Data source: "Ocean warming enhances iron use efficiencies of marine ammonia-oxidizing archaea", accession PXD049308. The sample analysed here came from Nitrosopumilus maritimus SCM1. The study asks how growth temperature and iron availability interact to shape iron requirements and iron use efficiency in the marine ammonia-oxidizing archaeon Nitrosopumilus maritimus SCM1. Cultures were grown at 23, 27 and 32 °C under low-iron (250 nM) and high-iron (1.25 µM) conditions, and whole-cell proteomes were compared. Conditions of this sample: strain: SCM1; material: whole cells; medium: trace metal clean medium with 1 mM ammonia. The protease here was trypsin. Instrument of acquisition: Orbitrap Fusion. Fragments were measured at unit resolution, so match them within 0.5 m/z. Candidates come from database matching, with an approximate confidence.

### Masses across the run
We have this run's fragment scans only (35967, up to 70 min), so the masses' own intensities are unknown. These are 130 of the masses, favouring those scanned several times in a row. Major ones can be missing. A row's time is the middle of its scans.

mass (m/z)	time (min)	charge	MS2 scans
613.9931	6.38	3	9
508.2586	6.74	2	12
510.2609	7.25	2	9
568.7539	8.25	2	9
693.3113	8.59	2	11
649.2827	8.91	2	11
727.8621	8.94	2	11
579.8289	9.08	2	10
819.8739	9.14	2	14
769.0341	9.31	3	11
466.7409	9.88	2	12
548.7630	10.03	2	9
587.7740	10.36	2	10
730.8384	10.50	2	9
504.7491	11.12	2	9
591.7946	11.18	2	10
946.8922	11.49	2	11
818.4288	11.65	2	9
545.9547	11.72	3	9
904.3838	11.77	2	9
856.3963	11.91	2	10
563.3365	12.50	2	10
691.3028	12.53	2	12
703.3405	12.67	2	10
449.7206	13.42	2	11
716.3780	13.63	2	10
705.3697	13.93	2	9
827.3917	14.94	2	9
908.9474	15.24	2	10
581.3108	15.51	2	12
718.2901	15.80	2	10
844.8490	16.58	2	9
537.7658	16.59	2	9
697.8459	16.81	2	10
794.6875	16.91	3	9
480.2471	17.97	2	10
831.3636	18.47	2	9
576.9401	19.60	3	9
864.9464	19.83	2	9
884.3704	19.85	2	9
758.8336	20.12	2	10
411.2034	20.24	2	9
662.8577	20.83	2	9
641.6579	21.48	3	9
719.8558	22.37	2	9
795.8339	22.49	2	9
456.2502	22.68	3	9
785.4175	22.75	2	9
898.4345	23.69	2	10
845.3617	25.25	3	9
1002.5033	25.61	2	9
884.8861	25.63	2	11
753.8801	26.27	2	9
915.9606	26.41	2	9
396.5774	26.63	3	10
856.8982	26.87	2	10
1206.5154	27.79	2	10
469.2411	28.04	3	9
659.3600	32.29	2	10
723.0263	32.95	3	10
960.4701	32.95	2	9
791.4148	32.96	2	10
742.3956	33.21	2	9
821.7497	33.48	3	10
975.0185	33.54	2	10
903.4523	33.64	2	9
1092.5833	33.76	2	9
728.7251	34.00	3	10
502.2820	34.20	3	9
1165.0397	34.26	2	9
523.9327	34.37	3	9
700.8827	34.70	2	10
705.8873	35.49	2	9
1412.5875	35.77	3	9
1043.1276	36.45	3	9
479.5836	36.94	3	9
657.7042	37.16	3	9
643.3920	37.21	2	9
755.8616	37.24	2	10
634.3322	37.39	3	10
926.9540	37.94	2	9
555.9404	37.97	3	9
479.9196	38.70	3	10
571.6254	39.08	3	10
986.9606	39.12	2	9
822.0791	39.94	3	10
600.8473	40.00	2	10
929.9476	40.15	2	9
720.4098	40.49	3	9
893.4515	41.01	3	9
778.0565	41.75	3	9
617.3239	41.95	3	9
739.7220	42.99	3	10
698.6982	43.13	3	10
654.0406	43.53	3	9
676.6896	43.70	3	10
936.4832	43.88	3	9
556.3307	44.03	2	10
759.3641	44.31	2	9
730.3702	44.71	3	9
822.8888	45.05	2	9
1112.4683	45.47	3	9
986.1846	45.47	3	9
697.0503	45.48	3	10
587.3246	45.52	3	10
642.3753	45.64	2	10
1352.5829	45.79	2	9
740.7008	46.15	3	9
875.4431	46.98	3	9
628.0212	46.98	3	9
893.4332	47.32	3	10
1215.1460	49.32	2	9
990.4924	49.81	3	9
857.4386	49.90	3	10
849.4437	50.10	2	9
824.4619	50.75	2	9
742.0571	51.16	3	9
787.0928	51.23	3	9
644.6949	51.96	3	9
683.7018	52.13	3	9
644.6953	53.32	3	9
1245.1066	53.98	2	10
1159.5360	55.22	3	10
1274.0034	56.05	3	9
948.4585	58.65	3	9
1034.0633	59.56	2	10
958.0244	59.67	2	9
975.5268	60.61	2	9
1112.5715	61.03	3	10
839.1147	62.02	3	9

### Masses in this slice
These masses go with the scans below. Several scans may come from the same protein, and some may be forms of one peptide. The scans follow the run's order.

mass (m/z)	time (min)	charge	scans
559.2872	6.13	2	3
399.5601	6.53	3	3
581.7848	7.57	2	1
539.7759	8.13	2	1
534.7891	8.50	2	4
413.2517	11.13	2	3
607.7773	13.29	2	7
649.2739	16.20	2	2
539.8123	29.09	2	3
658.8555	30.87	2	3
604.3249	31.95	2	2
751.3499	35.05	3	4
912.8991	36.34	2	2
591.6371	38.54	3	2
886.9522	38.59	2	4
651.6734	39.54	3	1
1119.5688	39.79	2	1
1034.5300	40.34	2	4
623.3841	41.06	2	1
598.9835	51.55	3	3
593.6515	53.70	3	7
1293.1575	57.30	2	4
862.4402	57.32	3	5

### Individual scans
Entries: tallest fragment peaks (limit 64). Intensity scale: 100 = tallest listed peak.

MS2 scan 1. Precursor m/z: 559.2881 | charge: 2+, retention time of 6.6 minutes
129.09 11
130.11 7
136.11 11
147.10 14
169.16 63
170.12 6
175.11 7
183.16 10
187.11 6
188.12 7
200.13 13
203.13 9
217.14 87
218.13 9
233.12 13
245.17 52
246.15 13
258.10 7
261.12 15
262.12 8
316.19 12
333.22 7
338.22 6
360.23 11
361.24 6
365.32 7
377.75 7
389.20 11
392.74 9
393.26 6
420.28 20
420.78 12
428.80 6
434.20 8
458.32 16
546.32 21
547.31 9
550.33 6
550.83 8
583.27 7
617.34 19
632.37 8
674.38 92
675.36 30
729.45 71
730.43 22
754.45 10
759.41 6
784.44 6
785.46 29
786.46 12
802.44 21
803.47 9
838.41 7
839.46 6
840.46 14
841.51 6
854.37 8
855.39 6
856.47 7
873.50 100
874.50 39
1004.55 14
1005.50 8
Fragment annotation: 129.09 -> y1-18; 147.10 -> y1; 175.11 -> a2; 203.13 -> b2; 261.12 -> y2; 316.19 -> b3; 389.20 -> y3; 392.74 -> y7-18^2; 458.32 -> y8^2; 550.33 -> p-18^2; 583.27 -> b6-17; 617.34 -> y5; 729.45 -> b7; 730.43 -> b7 isotope; 784.44 -> y7-18; 802.44 -> y7; 803.47 -> y7 isotope; 840.46 -> b8-17; 841.51 -> b8-17 isotope
Proposed peptide: MAIANVEQNK, probability 99%

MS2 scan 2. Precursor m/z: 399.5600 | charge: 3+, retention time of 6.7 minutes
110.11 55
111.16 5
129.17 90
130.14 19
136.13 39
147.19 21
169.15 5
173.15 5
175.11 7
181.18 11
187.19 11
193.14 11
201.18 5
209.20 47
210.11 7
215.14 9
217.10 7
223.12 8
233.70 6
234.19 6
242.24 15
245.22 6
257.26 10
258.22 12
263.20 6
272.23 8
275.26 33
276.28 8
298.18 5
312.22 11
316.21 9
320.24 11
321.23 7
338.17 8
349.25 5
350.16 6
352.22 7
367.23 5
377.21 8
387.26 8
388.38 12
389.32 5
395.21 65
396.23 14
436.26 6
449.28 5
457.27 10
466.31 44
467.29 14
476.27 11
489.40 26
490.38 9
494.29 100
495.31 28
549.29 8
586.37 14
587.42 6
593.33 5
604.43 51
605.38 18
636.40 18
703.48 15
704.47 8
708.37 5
Fragment annotation: 110.11 -> Imm-H; 129.17 -> y1-18; 147.19 -> y1; 181.18 -> a2; 209.20 -> b2; 245.22 -> y4^2; 257.26 -> y2-18; 258.22 -> y2-17; 275.26 -> y2; 320.24 -> b3-18; 338.17 -> b3; 352.22 -> y6^2; 367.23 -> a4; 377.21 -> b4-18; 388.38 -> y3; 395.21 -> b4; 396.23 -> b4 isotope; 476.27 -> b5-18; 489.40 -> y4; 490.38 -> y4 isotope; 494.29 -> b5; 495.31 -> b5 isotope; 586.37 -> y5-18; 593.33 -> b6; 604.43 -> y5; 605.38 -> y5 isotope; 703.48 -> y6; 704.47 -> y6 isotope; 708.37 -> b7
Proposed peptide: HAEGVVDTLKK, probability 99%

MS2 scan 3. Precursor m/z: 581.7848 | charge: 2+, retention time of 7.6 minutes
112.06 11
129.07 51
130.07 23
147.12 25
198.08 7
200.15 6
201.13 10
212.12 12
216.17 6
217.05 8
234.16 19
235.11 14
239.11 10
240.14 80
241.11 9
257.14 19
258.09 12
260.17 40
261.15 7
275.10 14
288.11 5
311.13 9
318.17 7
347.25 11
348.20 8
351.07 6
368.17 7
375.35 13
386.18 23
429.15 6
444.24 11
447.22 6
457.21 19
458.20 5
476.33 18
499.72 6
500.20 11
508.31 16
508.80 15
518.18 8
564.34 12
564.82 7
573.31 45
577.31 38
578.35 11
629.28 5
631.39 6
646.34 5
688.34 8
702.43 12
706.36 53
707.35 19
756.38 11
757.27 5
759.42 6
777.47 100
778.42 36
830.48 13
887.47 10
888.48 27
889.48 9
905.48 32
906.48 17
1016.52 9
Fragment annotation: 129.07 -> y1-18; 147.12 -> y1; 240.14 -> b2-18; 258.09 -> b2; 260.17 -> y2; 368.17 -> b3-18; 375.35 -> y3; 386.18 -> b3; 429.15 -> a4; 457.21 -> b4; 476.33 -> y4; 577.31 -> y5; 578.35 -> y5 isotope; 688.34 -> y6-18; 706.36 -> y6; 707.35 -> y6 isotope; 759.42 -> y7-18; 777.47 -> y7; 778.42 -> y7 isotope; 887.47 -> y8-18; 888.48 -> y8-17; 889.48 -> y8-17 isotope; 905.48 -> y8; 906.48 -> y8 isotope; 1016.52 -> b9 or y9-17
Proposed peptide: [Acetyl]-SQQAETTDIK, probability 99%

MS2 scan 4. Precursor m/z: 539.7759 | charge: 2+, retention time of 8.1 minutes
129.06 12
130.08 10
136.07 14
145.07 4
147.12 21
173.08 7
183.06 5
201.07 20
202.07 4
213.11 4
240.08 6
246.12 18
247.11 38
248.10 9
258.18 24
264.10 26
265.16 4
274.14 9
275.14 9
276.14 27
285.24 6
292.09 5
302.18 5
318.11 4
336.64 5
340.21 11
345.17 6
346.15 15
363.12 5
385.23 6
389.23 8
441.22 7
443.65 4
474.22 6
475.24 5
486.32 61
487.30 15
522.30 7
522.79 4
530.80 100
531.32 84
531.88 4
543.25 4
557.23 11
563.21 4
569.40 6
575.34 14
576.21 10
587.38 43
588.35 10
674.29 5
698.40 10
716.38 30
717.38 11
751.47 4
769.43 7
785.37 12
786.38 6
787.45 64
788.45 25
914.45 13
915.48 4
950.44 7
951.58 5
Fragment annotation: 129.06 -> y1-18; 136.07 -> Imm-Y; 147.12 -> y1; 258.18 -> y2-18; 264.10 -> a2; 274.14 -> b2-18; 276.14 -> y2; 292.09 -> b2; 345.17 -> b3-18; 346.15 -> b3-17; 363.12 -> b3; 389.23 -> y3; 474.22 -> b4-18; 486.32 -> y4; 487.30 -> y4 isotope; 530.80 -> p-18^2; 569.40 -> y5-18; 575.34 -> b5-18; 587.38 -> y5; 588.35 -> y5 isotope; 698.40 -> y6-18; 716.38 -> y6; 717.38 -> y6 isotope; 769.43 -> y7-18; 785.37 -> b7-18; 787.45 -> y7; 788.45 -> y7 isotope; 914.45 -> b8-18; 950.44 -> y8; 951.58 -> y8 isotope
Proposed peptide: QYAETPIEK, probability 99%

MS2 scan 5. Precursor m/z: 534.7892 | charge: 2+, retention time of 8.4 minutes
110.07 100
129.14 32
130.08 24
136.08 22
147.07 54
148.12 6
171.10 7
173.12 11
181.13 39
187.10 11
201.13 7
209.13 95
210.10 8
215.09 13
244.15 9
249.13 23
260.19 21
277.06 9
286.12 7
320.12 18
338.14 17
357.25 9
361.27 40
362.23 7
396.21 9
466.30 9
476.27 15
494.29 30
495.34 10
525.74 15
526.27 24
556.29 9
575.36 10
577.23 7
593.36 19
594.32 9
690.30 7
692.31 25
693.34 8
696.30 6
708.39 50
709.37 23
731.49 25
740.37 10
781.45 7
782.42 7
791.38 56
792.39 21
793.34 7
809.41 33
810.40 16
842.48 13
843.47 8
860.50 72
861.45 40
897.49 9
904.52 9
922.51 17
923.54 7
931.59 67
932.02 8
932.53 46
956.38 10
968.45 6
Relative to scan 2, this peptide measures about 128.09 Da lighter. Recurring here: scan 2's b2, b3, b5, b6, b7 and y1. Moved by the same mass: scan 2's y3 to 260.19 (y2 here), y4 to 361.27 (y3 here), y5 to 476.27 (y4 here).
Fragment annotation: 129.14 -> y1-18; 147.07 -> y1; 181.13 -> a2; 209.13 -> b2; 260.19 -> y2; 320.12 -> b3-18; 338.14 -> b3; 361.27 -> y3; 362.23 -> y3 isotope; 466.30 -> y9^2 or a5; 476.27 -> y4; 494.29 -> b5; 495.34 -> b5 isotope; 525.74 -> p-18^2; 575.36 -> y5 or b6-18; 593.36 -> b6; 594.32 -> b6 isotope; 690.30 -> b7-18; 708.39 -> b7; 709.37 -> b7 isotope; 731.49 -> y7; 781.45 -> a8; 791.38 -> b8-18; 792.39 -> b8-18 isotope; 809.41 -> b8; 810.40 -> b8 isotope; 842.48 -> y8-18; 860.50 -> y8; 861.45 -> y8 isotope; 904.52 -> b9-18; 922.51 -> b9; 923.54 -> b9 isotope; 931.59 -> y9
Proposed peptide: HAEGVVDTLK, probability 99%

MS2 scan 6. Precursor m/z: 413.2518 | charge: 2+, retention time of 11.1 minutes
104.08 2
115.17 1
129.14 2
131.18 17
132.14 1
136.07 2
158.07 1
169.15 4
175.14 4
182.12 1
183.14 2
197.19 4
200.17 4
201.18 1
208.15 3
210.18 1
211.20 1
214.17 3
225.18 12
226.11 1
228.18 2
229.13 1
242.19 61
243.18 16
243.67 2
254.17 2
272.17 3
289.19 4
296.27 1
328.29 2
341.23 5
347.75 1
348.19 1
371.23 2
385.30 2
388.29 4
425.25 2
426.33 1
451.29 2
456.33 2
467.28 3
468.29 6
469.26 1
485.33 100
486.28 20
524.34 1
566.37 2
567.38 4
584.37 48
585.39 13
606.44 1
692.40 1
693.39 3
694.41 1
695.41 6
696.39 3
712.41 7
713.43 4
Fragment annotation: 175.14 -> y1; 225.18 -> b2-17; 242.19 -> b2; 272.17 -> y3-17; 289.19 -> y3; 341.23 -> b3; 371.23 -> y4-17; 388.29 -> y4; 467.28 -> y5-18; 468.29 -> y5-17; 469.26 -> y5-17 isotope; 485.33 -> y5; 486.28 -> y5 isotope; 567.38 -> y6-17; 584.37 -> y6; 585.39 -> y6 isotope; 695.41 -> y7-17; 696.39 -> y7-17 isotope; 712.41 -> y7; 713.43 -> y7 isotope
Proposed peptide: IQVPVGGR, probability 99%

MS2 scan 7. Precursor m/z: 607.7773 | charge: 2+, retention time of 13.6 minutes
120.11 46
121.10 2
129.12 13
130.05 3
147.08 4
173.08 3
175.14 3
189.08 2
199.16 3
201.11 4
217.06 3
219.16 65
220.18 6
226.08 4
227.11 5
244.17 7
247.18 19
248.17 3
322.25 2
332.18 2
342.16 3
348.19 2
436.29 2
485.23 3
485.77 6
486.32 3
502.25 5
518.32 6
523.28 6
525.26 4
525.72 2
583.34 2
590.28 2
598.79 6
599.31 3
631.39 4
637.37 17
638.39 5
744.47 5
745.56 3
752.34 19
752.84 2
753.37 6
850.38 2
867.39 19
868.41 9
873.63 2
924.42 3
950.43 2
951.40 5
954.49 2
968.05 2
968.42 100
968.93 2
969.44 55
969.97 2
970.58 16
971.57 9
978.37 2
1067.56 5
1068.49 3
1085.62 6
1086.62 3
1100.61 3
Fragment annotation: 175.14 -> y1; 219.16 -> a2; 247.18 -> b2; 322.25 -> y2; 348.19 -> b3; 436.29 -> y3; 523.28 -> y4; 598.79 -> p-18^2; 637.37 -> y5; 638.39 -> y5 isotope; 752.34 -> y6; 850.38 -> y7-17; 867.39 -> y7; 868.41 -> y7 isotope; 950.43 -> y8-18; 951.40 -> y8-17; 968.42 -> y8; 1067.56 -> y9; 1068.49 -> y9 isotope
Proposed peptide: FVTDDNSNFR, probability 99%

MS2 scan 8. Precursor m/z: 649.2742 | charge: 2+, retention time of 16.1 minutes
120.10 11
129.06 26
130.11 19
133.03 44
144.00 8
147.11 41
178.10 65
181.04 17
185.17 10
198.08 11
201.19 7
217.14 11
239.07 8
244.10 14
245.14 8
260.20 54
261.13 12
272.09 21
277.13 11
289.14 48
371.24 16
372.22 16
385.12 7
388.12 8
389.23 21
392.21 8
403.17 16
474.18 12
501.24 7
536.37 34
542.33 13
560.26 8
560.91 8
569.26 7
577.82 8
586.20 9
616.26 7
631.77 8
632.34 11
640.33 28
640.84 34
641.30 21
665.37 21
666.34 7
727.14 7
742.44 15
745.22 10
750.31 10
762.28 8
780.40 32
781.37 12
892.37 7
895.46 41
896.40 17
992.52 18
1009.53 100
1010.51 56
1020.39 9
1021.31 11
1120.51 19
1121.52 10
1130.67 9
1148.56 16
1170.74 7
Fragment annotation: 120.10 -> Imm-F; 129.06 -> y1-18; 133.03 -> a1; 147.11 -> y1; 260.20 -> y2; 272.09 -> b2-17; 289.14 -> b2; 371.24 -> y3-18; 372.22 -> y3-17; 385.12 -> b3-18; 389.23 -> y3; 403.17 -> b3; 501.24 -> b4-17; 536.37 -> y4; 569.26 -> y9^2; 616.26 -> b5-17; 640.33 -> p-18^2; 665.37 -> y5; 666.34 -> y5 isotope; 745.22 -> b6-17; 762.28 -> b6; 780.40 -> y6; 781.37 -> y6 isotope; 892.37 -> b7-17; 895.46 -> y7; 896.40 -> y7 isotope; 1009.53 -> y8; 1010.51 -> y8 isotope; 1020.39 -> b8-18; 1021.31 -> b8-17; 1120.51 -> y9-17; 1121.52 -> y9-17 isotope
Proposed peptide: C[Carbamidomethyl]QNDDEFEIK, probability 99%

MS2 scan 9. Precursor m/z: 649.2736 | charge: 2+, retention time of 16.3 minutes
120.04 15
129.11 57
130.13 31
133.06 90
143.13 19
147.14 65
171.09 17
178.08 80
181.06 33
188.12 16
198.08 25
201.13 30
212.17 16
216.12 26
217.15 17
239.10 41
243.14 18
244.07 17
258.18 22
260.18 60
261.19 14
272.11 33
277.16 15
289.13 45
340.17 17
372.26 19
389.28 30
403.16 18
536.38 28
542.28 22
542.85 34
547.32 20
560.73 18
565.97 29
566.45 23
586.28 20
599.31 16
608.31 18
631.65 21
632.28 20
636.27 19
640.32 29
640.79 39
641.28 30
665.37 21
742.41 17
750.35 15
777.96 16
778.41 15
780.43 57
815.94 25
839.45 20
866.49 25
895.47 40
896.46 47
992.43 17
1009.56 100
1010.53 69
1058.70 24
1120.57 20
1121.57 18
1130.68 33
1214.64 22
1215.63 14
The same precursor as scan 8 and at about the same time. Shared peaks include that scan's y1, y2, y3, y4, y5, y6, y7 and y8.
Fragment annotation: 120.04 -> Imm-F; 129.11 -> y1-18; 133.06 -> a1; 147.14 -> y1; 260.18 -> y2; 272.11 -> b2-17; 289.13 -> b2; 372.26 -> y3-17; 389.28 -> y3; 403.16 -> b3; 536.38 -> y4; 640.32 -> p-18^2; 665.37 -> y5; 780.43 -> y6; 895.47 -> y7; 992.43 -> y8-17; 1009.56 -> y8; 1010.53 -> y8 isotope; 1120.57 -> y9-17; 1121.57 -> y9-17 isotope
Proposed peptide: C[Carbamidomethyl]QNDDEFEIK, probability 99%

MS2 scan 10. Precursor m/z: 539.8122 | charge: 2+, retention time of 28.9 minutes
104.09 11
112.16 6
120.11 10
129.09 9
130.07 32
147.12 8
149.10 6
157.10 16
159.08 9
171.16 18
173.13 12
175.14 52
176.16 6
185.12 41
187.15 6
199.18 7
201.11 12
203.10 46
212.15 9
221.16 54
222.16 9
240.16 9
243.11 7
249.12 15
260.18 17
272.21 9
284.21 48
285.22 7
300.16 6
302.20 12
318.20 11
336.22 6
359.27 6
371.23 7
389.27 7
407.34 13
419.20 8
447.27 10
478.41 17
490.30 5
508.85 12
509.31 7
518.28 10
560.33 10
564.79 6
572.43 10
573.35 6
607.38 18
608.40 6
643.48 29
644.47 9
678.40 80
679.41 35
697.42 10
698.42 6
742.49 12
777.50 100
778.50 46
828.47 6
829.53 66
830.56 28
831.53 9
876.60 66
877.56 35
Fragment annotation: 120.11 -> Imm-F; 129.09 -> y1-18; 147.12 -> y1; 175.14 -> a2; 185.12 -> b2-18; 203.10 -> b2; 260.18 -> y2; 284.21 -> b3-18; 302.20 -> b3; 407.34 -> y3; 478.41 -> y4; 607.38 -> y5; 608.40 -> y5 isotope; 678.40 -> y6; 679.41 -> y6 isotope; 777.50 -> y7; 778.50 -> y7 isotope; 876.60 -> y8; 877.56 -> y8 isotope
Proposed peptide: TTVVAEAFLK, probability 99%

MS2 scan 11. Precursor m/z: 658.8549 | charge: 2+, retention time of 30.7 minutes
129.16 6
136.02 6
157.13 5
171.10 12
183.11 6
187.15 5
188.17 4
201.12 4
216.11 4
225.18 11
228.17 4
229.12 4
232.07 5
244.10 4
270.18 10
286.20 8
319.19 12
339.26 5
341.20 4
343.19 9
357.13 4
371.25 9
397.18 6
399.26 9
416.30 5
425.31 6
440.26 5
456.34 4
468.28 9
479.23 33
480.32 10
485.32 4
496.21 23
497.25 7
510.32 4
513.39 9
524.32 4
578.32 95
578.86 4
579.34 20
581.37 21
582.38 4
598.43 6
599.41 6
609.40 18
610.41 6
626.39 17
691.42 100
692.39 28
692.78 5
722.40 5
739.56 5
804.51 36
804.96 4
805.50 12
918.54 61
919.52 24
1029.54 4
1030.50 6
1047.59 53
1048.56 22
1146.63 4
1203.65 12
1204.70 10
Fragment annotation: 157.13 -> y1-18; 171.10 -> b2; 232.07 -> y2; 270.18 -> b3; 319.19 -> y3; 371.25 -> a4; 399.26 -> b4; 479.23 -> y4; 480.32 -> y4 isotope; 485.32 -> a5; 496.21 -> b5-17; 497.25 -> b5-17 isotope; 513.39 -> b5; 524.32 -> y9^2; 578.32 -> y5; 598.43 -> a6; 609.40 -> b6-17; 610.41 -> b6-17 isotope; 626.39 -> b6; 691.42 -> y6; 692.39 -> y6 isotope; 722.40 -> b7-17; 739.56 -> b7; 804.51 -> y7; 918.54 -> y8; 919.52 -> y8 isotope; 1029.54 -> y9-18; 1030.50 -> y9-17; 1047.59 -> y9; 1048.56 -> y9 isotope; 1146.63 -> y10; 1203.65 -> y11; 1204.70 -> y11 isotope
Proposed peptide: LGVENLIVC[Carbamidomethyl]SGR, probability 99%

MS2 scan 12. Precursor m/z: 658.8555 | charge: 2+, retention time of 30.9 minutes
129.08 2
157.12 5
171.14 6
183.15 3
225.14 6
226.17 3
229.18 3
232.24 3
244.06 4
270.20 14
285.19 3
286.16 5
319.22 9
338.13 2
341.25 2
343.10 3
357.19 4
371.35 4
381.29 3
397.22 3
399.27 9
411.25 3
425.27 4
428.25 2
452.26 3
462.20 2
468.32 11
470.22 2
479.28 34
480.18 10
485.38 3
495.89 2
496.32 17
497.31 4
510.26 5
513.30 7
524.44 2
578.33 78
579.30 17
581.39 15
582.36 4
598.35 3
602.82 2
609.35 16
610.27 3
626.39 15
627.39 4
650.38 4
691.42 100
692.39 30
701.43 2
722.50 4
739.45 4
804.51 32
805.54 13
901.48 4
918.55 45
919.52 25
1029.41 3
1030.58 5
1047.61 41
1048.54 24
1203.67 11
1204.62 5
The same precursor as scan 11 and at about the same time. Shared peaks include that scan's y4, y5, y6, y7, y8, y9, y9^2 and y11.
Fragment annotation: 157.12 -> y1-18; 171.14 -> b2; 232.24 -> y2; 270.20 -> b3; 319.22 -> y3; 371.35 -> a4; 381.29 -> b4-18; 399.27 -> b4; 462.20 -> y4-17; 479.28 -> y4; 480.18 -> y4 isotope; 485.38 -> a5; 496.32 -> b5-17; 497.31 -> b5-17 isotope; 513.30 -> b5; 524.44 -> y9^2; 578.33 -> y5; 579.30 -> y5 isotope; 609.35 -> b6-17; 610.27 -> b6-17 isotope; 626.39 -> b6; 627.39 -> b6 isotope; 691.42 -> y6; 692.39 -> y6 isotope; 722.50 -> b7-17; 739.45 -> b7; 804.51 -> y7; 805.54 -> y7 isotope; 901.48 -> y8-17; 918.55 -> y8; 919.52 -> y8 isotope; 1030.58 -> y9-17; 1047.61 -> y9; 1048.54 -> y9 isotope; 1203.67 -> y11; 1204.62 -> y11 isotope
Proposed peptide: LGVENLIVC[Carbamidomethyl]SGR, probability 99%

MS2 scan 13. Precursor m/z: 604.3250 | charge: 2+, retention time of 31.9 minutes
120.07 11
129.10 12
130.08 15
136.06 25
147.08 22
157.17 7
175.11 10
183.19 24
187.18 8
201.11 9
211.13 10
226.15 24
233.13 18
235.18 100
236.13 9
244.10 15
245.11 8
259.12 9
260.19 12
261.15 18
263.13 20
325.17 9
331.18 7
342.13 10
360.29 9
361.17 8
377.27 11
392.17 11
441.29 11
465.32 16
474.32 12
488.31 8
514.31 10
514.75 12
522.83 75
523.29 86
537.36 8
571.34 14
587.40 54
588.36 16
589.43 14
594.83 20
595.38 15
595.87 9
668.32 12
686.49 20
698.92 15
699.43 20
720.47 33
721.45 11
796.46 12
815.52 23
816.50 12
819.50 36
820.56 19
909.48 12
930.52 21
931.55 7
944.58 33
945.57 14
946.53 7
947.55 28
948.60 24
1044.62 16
Fragment annotation: 129.10 -> y1-18; 130.08 -> y1-17; 147.08 -> y1; 233.13 -> a2; 260.19 -> y2; 261.15 -> b2; 474.32 -> y4; 488.31 -> b4; 523.29 -> y9^2; 571.34 -> y5-18; 589.43 -> y5; 595.38 -> p-18^2; 720.47 -> y6; 721.45 -> y6 isotope; 819.50 -> y7; 820.56 -> y7 isotope; 930.52 -> b8-18 or y8-17; 947.55 -> y8; 1044.62 -> y9
Proposed peptide: YPQVMDLTIK, probability 99%

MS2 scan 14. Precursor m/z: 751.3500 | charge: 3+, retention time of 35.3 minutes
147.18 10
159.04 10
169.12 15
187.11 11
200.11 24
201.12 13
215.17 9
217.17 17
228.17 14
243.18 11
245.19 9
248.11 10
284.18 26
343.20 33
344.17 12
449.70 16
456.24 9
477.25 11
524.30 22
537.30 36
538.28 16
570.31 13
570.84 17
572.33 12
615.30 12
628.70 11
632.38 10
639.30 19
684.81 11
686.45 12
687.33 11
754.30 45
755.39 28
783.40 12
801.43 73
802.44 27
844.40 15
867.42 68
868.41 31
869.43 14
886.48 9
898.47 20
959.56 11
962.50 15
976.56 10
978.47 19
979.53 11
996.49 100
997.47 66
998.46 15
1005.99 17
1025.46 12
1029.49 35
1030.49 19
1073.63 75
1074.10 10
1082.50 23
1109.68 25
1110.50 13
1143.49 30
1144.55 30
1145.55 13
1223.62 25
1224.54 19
Fragment annotation: 147.18 -> y1; 159.04 -> a2; 169.12 -> b2-18; 187.11 -> b2; 248.11 -> y2; 449.70 -> b8^2; 524.30 -> y4; 572.33 -> b10^2; 628.70 -> b11^2; 639.30 -> y5; 686.45 -> b6; 754.30 -> y6; 755.39 -> y6 isotope; 783.40 -> b7-18; 801.43 -> b7; 802.44 -> b7 isotope; 867.42 -> y7; 868.41 -> y7 isotope; 898.47 -> b8; 978.47 -> y8-18; 979.53 -> y8-18 isotope; 996.49 -> y8; 997.47 -> y8 isotope; 1029.49 -> b9; 1030.49 -> b9 isotope; 1109.68 -> y9; 1110.50 -> y9 isotope; 1143.49 -> b10; 1223.62 -> y10; 1224.54 -> y10 isotope
Proposed peptide: GELKEEDPMNIEIDDFETK, probability 99%

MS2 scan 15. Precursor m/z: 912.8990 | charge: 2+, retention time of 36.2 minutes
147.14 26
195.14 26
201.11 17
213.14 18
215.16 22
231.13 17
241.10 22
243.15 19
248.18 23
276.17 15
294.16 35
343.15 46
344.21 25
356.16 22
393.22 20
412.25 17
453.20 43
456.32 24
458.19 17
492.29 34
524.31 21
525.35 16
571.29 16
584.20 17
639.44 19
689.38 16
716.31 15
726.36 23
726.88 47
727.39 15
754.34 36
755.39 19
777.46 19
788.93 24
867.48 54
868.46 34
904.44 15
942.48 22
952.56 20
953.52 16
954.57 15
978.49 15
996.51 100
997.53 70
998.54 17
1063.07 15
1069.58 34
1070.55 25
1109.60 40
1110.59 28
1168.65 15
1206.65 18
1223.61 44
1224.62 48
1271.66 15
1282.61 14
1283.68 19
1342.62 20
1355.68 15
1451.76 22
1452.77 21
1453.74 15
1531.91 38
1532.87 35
Against scan 14, this peptide measures about 427.24 Da lighter. Shared peaks include that scan's y2, y4, y5, y6, y7, y8, y9 and y10. Moved by the same mass: that scan's b10 to 716.31 (b6 here).
Fragment annotation: 147.14 -> y1; 231.13 -> a2 or y2-17; 241.10 -> b2-18; 248.18 -> y2; 356.16 -> b3-18; 453.20 -> b4-18; 524.31 -> y4; 584.20 -> b5-18; 639.44 -> y5; 716.31 -> b6; 726.36 -> y12^2; 754.34 -> y6; 755.39 -> y6 isotope; 867.48 -> y7; 868.46 -> y7 isotope; 978.49 -> y8-18; 996.51 -> y8; 997.53 -> y8 isotope; 1109.60 -> y9; 1110.59 -> y9 isotope; 1206.65 -> y10-17; 1223.61 -> y10; 1451.76 -> y12; 1452.77 -> y12 isotope
Proposed peptide: EEDPMNIEIDDFETK, probability 99%

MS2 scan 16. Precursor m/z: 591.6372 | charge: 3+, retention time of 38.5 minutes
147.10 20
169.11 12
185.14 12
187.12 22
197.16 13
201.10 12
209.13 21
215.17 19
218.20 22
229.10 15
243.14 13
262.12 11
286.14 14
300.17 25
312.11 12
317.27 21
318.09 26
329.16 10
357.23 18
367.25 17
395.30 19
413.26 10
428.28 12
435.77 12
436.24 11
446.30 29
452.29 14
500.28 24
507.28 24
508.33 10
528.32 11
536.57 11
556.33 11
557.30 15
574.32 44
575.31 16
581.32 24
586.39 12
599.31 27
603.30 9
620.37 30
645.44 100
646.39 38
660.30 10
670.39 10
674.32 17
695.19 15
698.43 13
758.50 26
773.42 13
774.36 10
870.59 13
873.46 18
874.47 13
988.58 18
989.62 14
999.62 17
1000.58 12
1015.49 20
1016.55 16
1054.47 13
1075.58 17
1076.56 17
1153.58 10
Fragment annotation: 147.10 -> y1; 215.17 -> a2; 218.20 -> y2; 243.14 -> b2; 300.17 -> b3; 317.27 -> y3; 395.30 -> b4-18; 413.26 -> b4; 428.28 -> y4-18 or y8-18^2; 446.30 -> y4; 452.29 -> b5-18; 557.30 -> y5-17; 574.32 -> y5; 575.31 -> y5 isotope; 581.32 -> b6-18; 599.31 -> b6; 645.44 -> y6; 646.39 -> y6 isotope; 670.39 -> a7; 698.43 -> b7; 758.50 -> y7; 873.46 -> y8; 988.58 -> y9; 989.62 -> y9 isotope; 1015.49 -> b10; 1016.55 -> b10 isotope; 1075.58 -> y10
Proposed peptide: EIGLGEVSDDLAQEVAK, probability 99%

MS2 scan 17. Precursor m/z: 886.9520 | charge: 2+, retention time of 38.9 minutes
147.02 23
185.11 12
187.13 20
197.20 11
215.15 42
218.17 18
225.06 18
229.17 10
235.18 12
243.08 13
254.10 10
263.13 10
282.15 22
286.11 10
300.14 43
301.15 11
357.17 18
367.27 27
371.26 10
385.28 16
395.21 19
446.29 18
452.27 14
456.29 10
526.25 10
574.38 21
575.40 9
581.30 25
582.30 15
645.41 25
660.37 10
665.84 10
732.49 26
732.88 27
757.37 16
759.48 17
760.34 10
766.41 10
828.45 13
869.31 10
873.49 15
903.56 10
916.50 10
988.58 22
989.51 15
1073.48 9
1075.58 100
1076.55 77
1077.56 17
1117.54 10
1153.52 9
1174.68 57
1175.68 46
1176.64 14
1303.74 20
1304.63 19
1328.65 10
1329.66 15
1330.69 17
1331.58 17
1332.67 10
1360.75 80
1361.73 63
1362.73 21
The same neutral mass as scan 16, at another charge and at about the same time. Shared peaks include that scan's y1, y2, y4, y5, y6, y8, y9 and y10.
Fragment annotation: 147.02 -> y1; 215.15 -> a2; 218.17 -> y2; 243.08 -> b2; 282.15 -> b3-18; 300.14 -> b3; 385.28 -> a4; 395.21 -> b4-18; 446.29 -> y4; 452.27 -> b5-18; 574.38 -> y5; 575.40 -> y5 isotope; 581.30 -> b6-18; 645.41 -> y6; 873.49 -> y8; 988.58 -> y9; 989.51 -> y9 isotope; 1075.58 -> y10; 1076.55 -> y10 isotope; 1174.68 -> y11; 1175.68 -> y11 isotope; 1303.74 -> y12; 1304.63 -> y12 isotope; 1360.75 -> y13; 1361.73 -> y13 isotope
Proposed peptide: EIGLGEVSDDLAQEVAK, probability 99%

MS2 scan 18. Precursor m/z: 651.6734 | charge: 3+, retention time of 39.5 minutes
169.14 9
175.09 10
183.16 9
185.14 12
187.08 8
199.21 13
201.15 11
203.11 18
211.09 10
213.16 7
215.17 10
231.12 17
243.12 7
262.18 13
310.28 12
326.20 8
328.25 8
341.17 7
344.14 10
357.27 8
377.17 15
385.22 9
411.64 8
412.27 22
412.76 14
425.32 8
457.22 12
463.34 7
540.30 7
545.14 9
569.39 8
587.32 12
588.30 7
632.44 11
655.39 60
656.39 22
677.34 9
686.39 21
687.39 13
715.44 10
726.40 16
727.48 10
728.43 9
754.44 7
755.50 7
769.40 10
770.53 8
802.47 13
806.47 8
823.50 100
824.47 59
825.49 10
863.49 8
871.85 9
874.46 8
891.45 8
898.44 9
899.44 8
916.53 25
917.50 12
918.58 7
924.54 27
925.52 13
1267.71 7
Fragment annotation: 262.18 -> b2; 310.28 -> y2; 328.25 -> y5^2; 377.17 -> b3; 412.27 -> y7^2; 457.22 -> y3 or b4-17; 540.30 -> y4-18; 569.39 -> b5-18; 587.32 -> b5; 655.39 -> y5; 656.39 -> y5 isotope; 686.39 -> b6; 726.40 -> y6; 769.40 -> b7-18; 806.47 -> y7-17; 823.50 -> y7; 824.47 -> y7 isotope; 898.44 -> b8-18; 916.53 -> b8; 917.50 -> b8 isotope; 924.54 -> y8; 925.52 -> y8 isotope; 1267.71 -> y11
Proposed peptide: FNDPIVTEITPAPTFYK, probability 99%

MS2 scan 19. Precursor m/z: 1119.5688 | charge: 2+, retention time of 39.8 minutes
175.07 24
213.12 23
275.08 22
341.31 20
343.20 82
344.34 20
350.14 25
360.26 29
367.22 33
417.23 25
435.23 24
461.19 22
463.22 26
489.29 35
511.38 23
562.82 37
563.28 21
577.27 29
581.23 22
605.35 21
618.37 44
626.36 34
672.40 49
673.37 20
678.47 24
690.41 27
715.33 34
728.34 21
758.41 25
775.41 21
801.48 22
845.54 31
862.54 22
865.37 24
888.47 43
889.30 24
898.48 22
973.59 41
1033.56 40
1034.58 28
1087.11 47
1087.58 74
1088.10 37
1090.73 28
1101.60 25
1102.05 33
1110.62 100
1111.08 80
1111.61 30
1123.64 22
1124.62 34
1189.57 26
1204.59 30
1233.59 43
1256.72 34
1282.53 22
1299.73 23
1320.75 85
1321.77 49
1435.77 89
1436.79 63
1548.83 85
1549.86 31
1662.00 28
Fragment annotation: 275.08 -> b2-18; 343.20 -> y3-17; 350.14 -> b3; 360.26 -> y3; 435.23 -> a4; 463.22 -> b4; 489.29 -> y4; 577.27 -> b5; 618.37 -> y5; 672.40 -> b6-18; 690.41 -> b6; 845.54 -> y7; 888.47 -> y16^2; 973.59 -> y18^2; 1033.56 -> y9; 1034.58 -> y9 isotope; 1101.60 -> b10-17; 1110.62 -> p-18^2; 1233.59 -> y11; 1320.75 -> y12; 1321.77 -> y12 isotope; 1435.77 -> y13; 1436.79 -> y13 isotope; 1548.83 -> y14; 1549.86 -> y14 isotope; 1662.00 -> y15
Proposed peptide: EYGINLLDSISSTNIEEGRK, probability 99%

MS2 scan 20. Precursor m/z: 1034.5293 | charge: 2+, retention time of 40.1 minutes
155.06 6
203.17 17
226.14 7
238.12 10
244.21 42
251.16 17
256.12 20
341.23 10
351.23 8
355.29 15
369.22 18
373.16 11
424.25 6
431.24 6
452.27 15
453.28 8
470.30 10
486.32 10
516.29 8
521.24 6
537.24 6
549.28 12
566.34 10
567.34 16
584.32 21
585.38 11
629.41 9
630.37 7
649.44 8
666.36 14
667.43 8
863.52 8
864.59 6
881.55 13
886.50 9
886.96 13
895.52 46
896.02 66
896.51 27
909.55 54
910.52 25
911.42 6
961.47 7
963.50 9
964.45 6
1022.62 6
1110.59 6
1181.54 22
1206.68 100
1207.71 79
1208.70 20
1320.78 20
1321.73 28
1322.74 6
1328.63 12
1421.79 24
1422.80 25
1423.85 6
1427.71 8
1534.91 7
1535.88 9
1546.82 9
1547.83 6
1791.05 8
Fragment annotation: 226.14 -> y2-18; 244.21 -> y2; 251.16 -> a2; 355.29 -> y3-18; 373.16 -> y3; 486.32 -> y4; 516.29 -> b5-18; 629.41 -> b6-18; 649.44 -> y5; 886.50 -> y16-18^2; 895.52 -> y16^2; 909.55 -> y7; 910.52 -> y7 isotope; 1022.62 -> y8; 1206.68 -> y10; 1207.71 -> y10 isotope; 1320.78 -> y11; 1421.79 -> y12; 1422.80 -> y12 isotope; 1534.91 -> y13
Proposed peptide: FMPGTLTNPSLPYYIEPK, probability 99%

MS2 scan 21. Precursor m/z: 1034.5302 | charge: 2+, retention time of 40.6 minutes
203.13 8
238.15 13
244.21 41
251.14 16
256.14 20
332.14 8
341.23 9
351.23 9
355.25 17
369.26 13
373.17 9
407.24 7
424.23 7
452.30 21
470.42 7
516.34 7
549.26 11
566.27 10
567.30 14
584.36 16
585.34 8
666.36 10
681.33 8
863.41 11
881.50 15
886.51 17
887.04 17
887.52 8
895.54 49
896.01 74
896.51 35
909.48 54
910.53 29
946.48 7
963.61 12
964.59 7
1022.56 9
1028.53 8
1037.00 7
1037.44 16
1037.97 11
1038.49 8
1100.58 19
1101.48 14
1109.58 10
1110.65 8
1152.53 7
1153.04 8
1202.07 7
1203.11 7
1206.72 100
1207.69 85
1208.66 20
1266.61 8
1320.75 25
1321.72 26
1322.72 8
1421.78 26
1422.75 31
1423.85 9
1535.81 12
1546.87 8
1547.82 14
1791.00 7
Same precursor as scan 20 and at about the same time. The peaks in common include that scan's y2, y3, y7, y8, y10, y11, y12 and y16^2.
Fragment annotation: 244.21 -> y2; 251.14 -> a2; 355.25 -> y3-18; 373.17 -> y3; 516.34 -> b5-18; 886.51 -> y16-18^2; 895.54 -> y16^2; 909.48 -> y7; 910.53 -> y7 isotope; 1022.56 -> y8; 1028.53 -> b10-18; 1109.58 -> y9; 1110.65 -> y9 isotope; 1206.72 -> y10; 1207.69 -> y10 isotope; 1320.75 -> y11; 1421.78 -> y12
Proposed peptide: FMPGTLTNPSLPYYIEPK, probability 99%

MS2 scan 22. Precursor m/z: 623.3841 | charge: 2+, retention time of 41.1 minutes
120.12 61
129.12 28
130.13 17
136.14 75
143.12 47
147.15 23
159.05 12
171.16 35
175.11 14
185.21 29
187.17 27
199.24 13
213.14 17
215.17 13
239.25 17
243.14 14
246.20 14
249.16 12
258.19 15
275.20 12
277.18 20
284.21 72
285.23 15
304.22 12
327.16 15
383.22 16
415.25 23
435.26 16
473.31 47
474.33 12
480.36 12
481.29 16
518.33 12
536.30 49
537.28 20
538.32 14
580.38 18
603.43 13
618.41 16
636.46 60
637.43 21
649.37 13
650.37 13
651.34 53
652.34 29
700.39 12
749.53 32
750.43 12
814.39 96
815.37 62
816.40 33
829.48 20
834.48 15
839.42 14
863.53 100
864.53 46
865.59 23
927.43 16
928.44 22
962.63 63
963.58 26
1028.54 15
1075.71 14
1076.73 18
Fragment annotation: 129.12 -> y1-18; 136.14 -> Imm-Y; 143.12 -> a2; 147.15 -> y1; 171.16 -> b2; 246.20 -> y2; 284.21 -> b3; 383.22 -> b4; 473.31 -> y5; 474.33 -> y5 isotope; 480.36 -> b5-17; 636.46 -> y6; 637.43 -> y6 isotope; 749.53 -> y7; 750.43 -> y7 isotope; 863.53 -> y8; 864.53 -> y8 isotope; 962.63 -> y9; 963.58 -> y9 isotope; 1075.71 -> y10
Proposed peptide: GILVNLYGGIVK, probability 99%

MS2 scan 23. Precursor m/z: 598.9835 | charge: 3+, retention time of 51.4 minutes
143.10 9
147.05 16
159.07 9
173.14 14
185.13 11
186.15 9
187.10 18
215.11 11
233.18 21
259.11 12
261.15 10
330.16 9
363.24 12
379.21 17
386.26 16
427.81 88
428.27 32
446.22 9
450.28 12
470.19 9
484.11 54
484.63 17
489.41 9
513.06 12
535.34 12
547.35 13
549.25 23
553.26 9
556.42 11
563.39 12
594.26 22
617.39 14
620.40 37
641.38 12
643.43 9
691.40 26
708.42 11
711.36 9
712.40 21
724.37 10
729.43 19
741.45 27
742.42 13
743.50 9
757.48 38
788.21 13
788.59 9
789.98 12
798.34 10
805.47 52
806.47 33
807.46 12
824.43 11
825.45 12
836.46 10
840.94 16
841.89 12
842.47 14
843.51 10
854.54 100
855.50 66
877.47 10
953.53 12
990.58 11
Fragment annotation: 147.05 -> y1; 233.18 -> a2; 261.15 -> b2; 330.16 -> b3-18; 450.28 -> y4; 549.25 -> y5; 553.26 -> b10^2; 620.40 -> y6; 691.40 -> y7; 724.37 -> y14^2; 805.47 -> y8; 877.47 -> b8; 990.58 -> b9
Proposed peptide: IFSTVEEAINAAVM[Oxidation]GVK, probability 99%

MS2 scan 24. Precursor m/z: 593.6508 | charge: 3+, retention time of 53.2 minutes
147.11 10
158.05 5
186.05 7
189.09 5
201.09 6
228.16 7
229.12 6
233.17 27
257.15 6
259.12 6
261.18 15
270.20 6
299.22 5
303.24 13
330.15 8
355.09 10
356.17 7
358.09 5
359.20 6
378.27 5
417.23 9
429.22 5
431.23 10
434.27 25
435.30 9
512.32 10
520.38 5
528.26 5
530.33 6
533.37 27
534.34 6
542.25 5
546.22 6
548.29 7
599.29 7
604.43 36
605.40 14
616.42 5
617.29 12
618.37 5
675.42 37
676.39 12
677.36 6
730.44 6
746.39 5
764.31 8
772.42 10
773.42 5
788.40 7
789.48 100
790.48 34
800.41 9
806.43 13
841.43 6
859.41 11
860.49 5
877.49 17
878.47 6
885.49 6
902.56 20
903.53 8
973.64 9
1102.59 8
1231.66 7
Compared with scan 23, the neutral mass is about 16.00 Da lighter. The peaks in common include scan 23's b2, b8 and y1. Moved by the same mass: that scan's y4 to 434.27, y5 to 533.37, y6 to 604.43, y7 to 675.42, y8 to 789.48.
Fragment annotation: 147.11 -> y1; 228.16 -> y2-18; 233.17 -> a2; 261.18 -> b2; 303.24 -> y3; 330.15 -> b3-18; 417.23 -> y4-17; 431.23 -> b4-18; 434.27 -> y4; 435.30 -> y4 isotope; 520.38 -> a5; 530.33 -> b5-18; 533.37 -> y5; 534.34 -> y5 isotope; 548.29 -> b5; 604.43 -> y6; 605.40 -> y6 isotope; 616.42 -> y12^2; 675.42 -> y7; 676.39 -> y7 isotope; 772.42 -> y8-17; 773.42 -> y8-17 isotope; 788.40 -> b7-18; 789.48 -> y8; 790.48 -> y8 isotope; 806.43 -> b7; 859.41 -> b8-18; 860.49 -> b8-18 isotope; 877.49 -> b8; 878.47 -> b8 isotope; 885.49 -> y9-17; 902.56 -> y9; 903.53 -> y9 isotope; 973.64 -> y10; 1102.59 -> y11; 1231.66 -> y12
Proposed peptide: IFSTVEEAINAAVMGVK, probability 99%

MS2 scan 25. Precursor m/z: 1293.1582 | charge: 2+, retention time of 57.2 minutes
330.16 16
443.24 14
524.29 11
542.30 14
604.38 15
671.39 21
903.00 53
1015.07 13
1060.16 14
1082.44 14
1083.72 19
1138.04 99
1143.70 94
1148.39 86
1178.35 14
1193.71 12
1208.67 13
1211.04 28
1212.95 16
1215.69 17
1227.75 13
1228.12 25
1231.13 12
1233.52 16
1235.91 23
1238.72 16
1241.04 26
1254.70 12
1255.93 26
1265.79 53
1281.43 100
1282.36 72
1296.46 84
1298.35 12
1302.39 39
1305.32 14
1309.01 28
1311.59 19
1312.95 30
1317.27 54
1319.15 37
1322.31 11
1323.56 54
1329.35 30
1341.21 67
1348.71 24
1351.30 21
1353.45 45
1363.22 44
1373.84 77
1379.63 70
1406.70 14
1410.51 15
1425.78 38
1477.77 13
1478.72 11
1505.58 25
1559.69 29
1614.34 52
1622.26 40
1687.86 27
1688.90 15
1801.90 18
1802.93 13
Fragment annotation: 330.16 -> b3; 443.24 -> b4; 524.29 -> b5-18; 542.30 -> b5; 604.38 -> y6; 671.39 -> b6; 1406.70 -> y13; 1477.77 -> y14; 1478.72 -> y14 isotope; 1687.86 -> y16; 1688.90 -> y16 isotope; 1801.90 -> y17; 1802.93 -> y17 isotope
Proposed peptide: EAELVEINPLAIMQDDSITALDGK, probability 90%

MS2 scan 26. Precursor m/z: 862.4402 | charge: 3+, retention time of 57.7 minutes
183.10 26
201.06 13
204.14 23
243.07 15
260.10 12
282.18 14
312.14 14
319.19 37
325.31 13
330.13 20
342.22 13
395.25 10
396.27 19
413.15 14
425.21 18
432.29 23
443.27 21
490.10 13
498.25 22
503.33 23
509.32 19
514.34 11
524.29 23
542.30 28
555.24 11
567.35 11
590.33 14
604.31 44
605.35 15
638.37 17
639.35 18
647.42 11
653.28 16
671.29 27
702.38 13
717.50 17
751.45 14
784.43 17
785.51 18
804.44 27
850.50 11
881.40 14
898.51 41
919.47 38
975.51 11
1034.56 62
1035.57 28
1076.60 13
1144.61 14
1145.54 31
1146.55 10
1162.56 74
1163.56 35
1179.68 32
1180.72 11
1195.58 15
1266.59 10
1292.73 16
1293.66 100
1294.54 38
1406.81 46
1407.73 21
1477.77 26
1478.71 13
The same neutral mass as scan 25, at another charge and at about the same time. Shared peaks include scan 25's b3, b4, b5, b6, y6, y13 and y14.
Fragment annotation: 183.10 -> b2-18; 201.06 -> b2; 204.14 -> y2; 312.14 -> b3-18; 319.19 -> y3; 330.13 -> b3; 425.21 -> b4-18; 432.29 -> y4; 443.27 -> b4; 503.33 -> y5; 514.34 -> a5; 524.29 -> b5-18; 542.30 -> b5; 604.31 -> y6; 605.35 -> y6 isotope; 653.28 -> b6-18; 671.29 -> b6; 717.50 -> y7; 784.43 -> b7; 804.44 -> y8; 881.40 -> b8-17; 898.51 -> b8; 919.47 -> y9; 1034.56 -> y10; 1035.57 -> y10 isotope; 1144.61 -> y11-18; 1145.54 -> y11-17; 1146.55 -> y11-17 isotope; 1162.56 -> y11; 1163.56 -> y11 isotope; 1179.68 -> b11; 1180.72 -> b11 isotope; 1292.73 -> b12; 1293.66 -> y12; 1294.54 -> y12 isotope; 1406.81 -> y13; 1407.73 -> y13 isotope; 1477.77 -> y14; 1478.71 -> y14 isotope
Proposed peptide: EAELVEINPLAIMQDDSITALDGK, probability 99%

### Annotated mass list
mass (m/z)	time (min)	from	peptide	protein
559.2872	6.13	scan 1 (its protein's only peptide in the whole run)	MAIANVEQNK	Uncharacterized protein (A9A288) (rests on one peptide)
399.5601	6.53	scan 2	HAEGVVDTLKK	Succinate--CoA ligase (ADP-forming) (A9A4P1)
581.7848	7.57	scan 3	[Acetyl]-SQQAETTDIK	rps2
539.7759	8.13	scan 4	QYAETPIEK	rps2
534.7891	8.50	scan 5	HAEGVVDTLK	Succinate--CoA ligase (ADP-forming) (A9A4P1)
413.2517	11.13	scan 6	IQVPVGGR	Succinate--CoA ligase (ADP-forming) (A9A4P1)
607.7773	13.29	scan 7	FVTDDNSNFR	Succinate--CoA ligase (ADP-forming) (A9A4P1)
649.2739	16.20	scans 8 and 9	C[Carbamidomethyl]QNDDEFEIK	Succinate--CoA ligase (ADP-forming) (A9A4P1)
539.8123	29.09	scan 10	TTVVAEAFLK	Succinate--CoA ligase (ADP-forming) (A9A4P1)
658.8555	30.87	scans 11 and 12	LGVENLIVC[Carbamidomethyl]SGR	rps2
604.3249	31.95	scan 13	YPQVMDLTIK	Succinate--CoA ligase (ADP-forming) (A9A4P1)
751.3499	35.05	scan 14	GELKEEDPMNIEIDDFETK	rps2
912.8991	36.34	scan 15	EEDPMNIEIDDFETK	rps2
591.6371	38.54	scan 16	EIGLGEVSDDLAQEVAK	Succinate--CoA ligase (ADP-forming) (A9A4P1)
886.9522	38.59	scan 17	EIGLGEVSDDLAQEVAK	Succinate--CoA ligase (ADP-forming) (A9A4P1)
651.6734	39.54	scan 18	FNDPIVTEITPAPTFYK	msrA
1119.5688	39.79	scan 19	EYGINLLDSISSTNIEEGRK	Succinate--CoA ligase (ADP-forming) (A9A4P1)
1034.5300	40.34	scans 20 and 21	FMPGTLTNPSLPYYIEPK	rps2
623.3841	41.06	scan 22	GILVNLYGGIVK	Succinate--CoA ligase (ADP-forming) (A9A4P1)
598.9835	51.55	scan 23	IFSTVEEAINAAVM[Oxidation]GVK	Succinate--CoA ligase (ADP-forming) (A9A4P1)
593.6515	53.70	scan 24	IFSTVEEAINAAVMGVK	Succinate--CoA ligase (ADP-forming) (A9A4P1)
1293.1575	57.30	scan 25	EAELVEINPLAIMQDDSITALDGK	Succinate--CoA ligase (ADP-forming) (A9A4P1)
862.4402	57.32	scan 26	EAELVEINPLAIMQDDSITALDGK	Succinate--CoA ligase (ADP-forming) (A9A4P1)

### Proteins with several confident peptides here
- Scans 2, 5, 6, 7, 8, 9, 10, 13, 16, 17, 19, 22, 23, 24, 25 and 26: 12 peptides of Succinate--CoA ligase (ADP-forming) (Nmar_1123, A9A4P1). These scans cover residues 14-33, 46-53, 62-81, 135-151, 159-169, 178-211, 296-317 and 351-367 of its 368 residues.
- Scans 3, 4, 11, 12, 14, 15, 20 and 21: 6 peptides of Small ribosomal subunit protein uS2 (rps2, A9A428). These scans cover residues 2-11, 64-84, 98-115 and 182-200 of its 207 residues.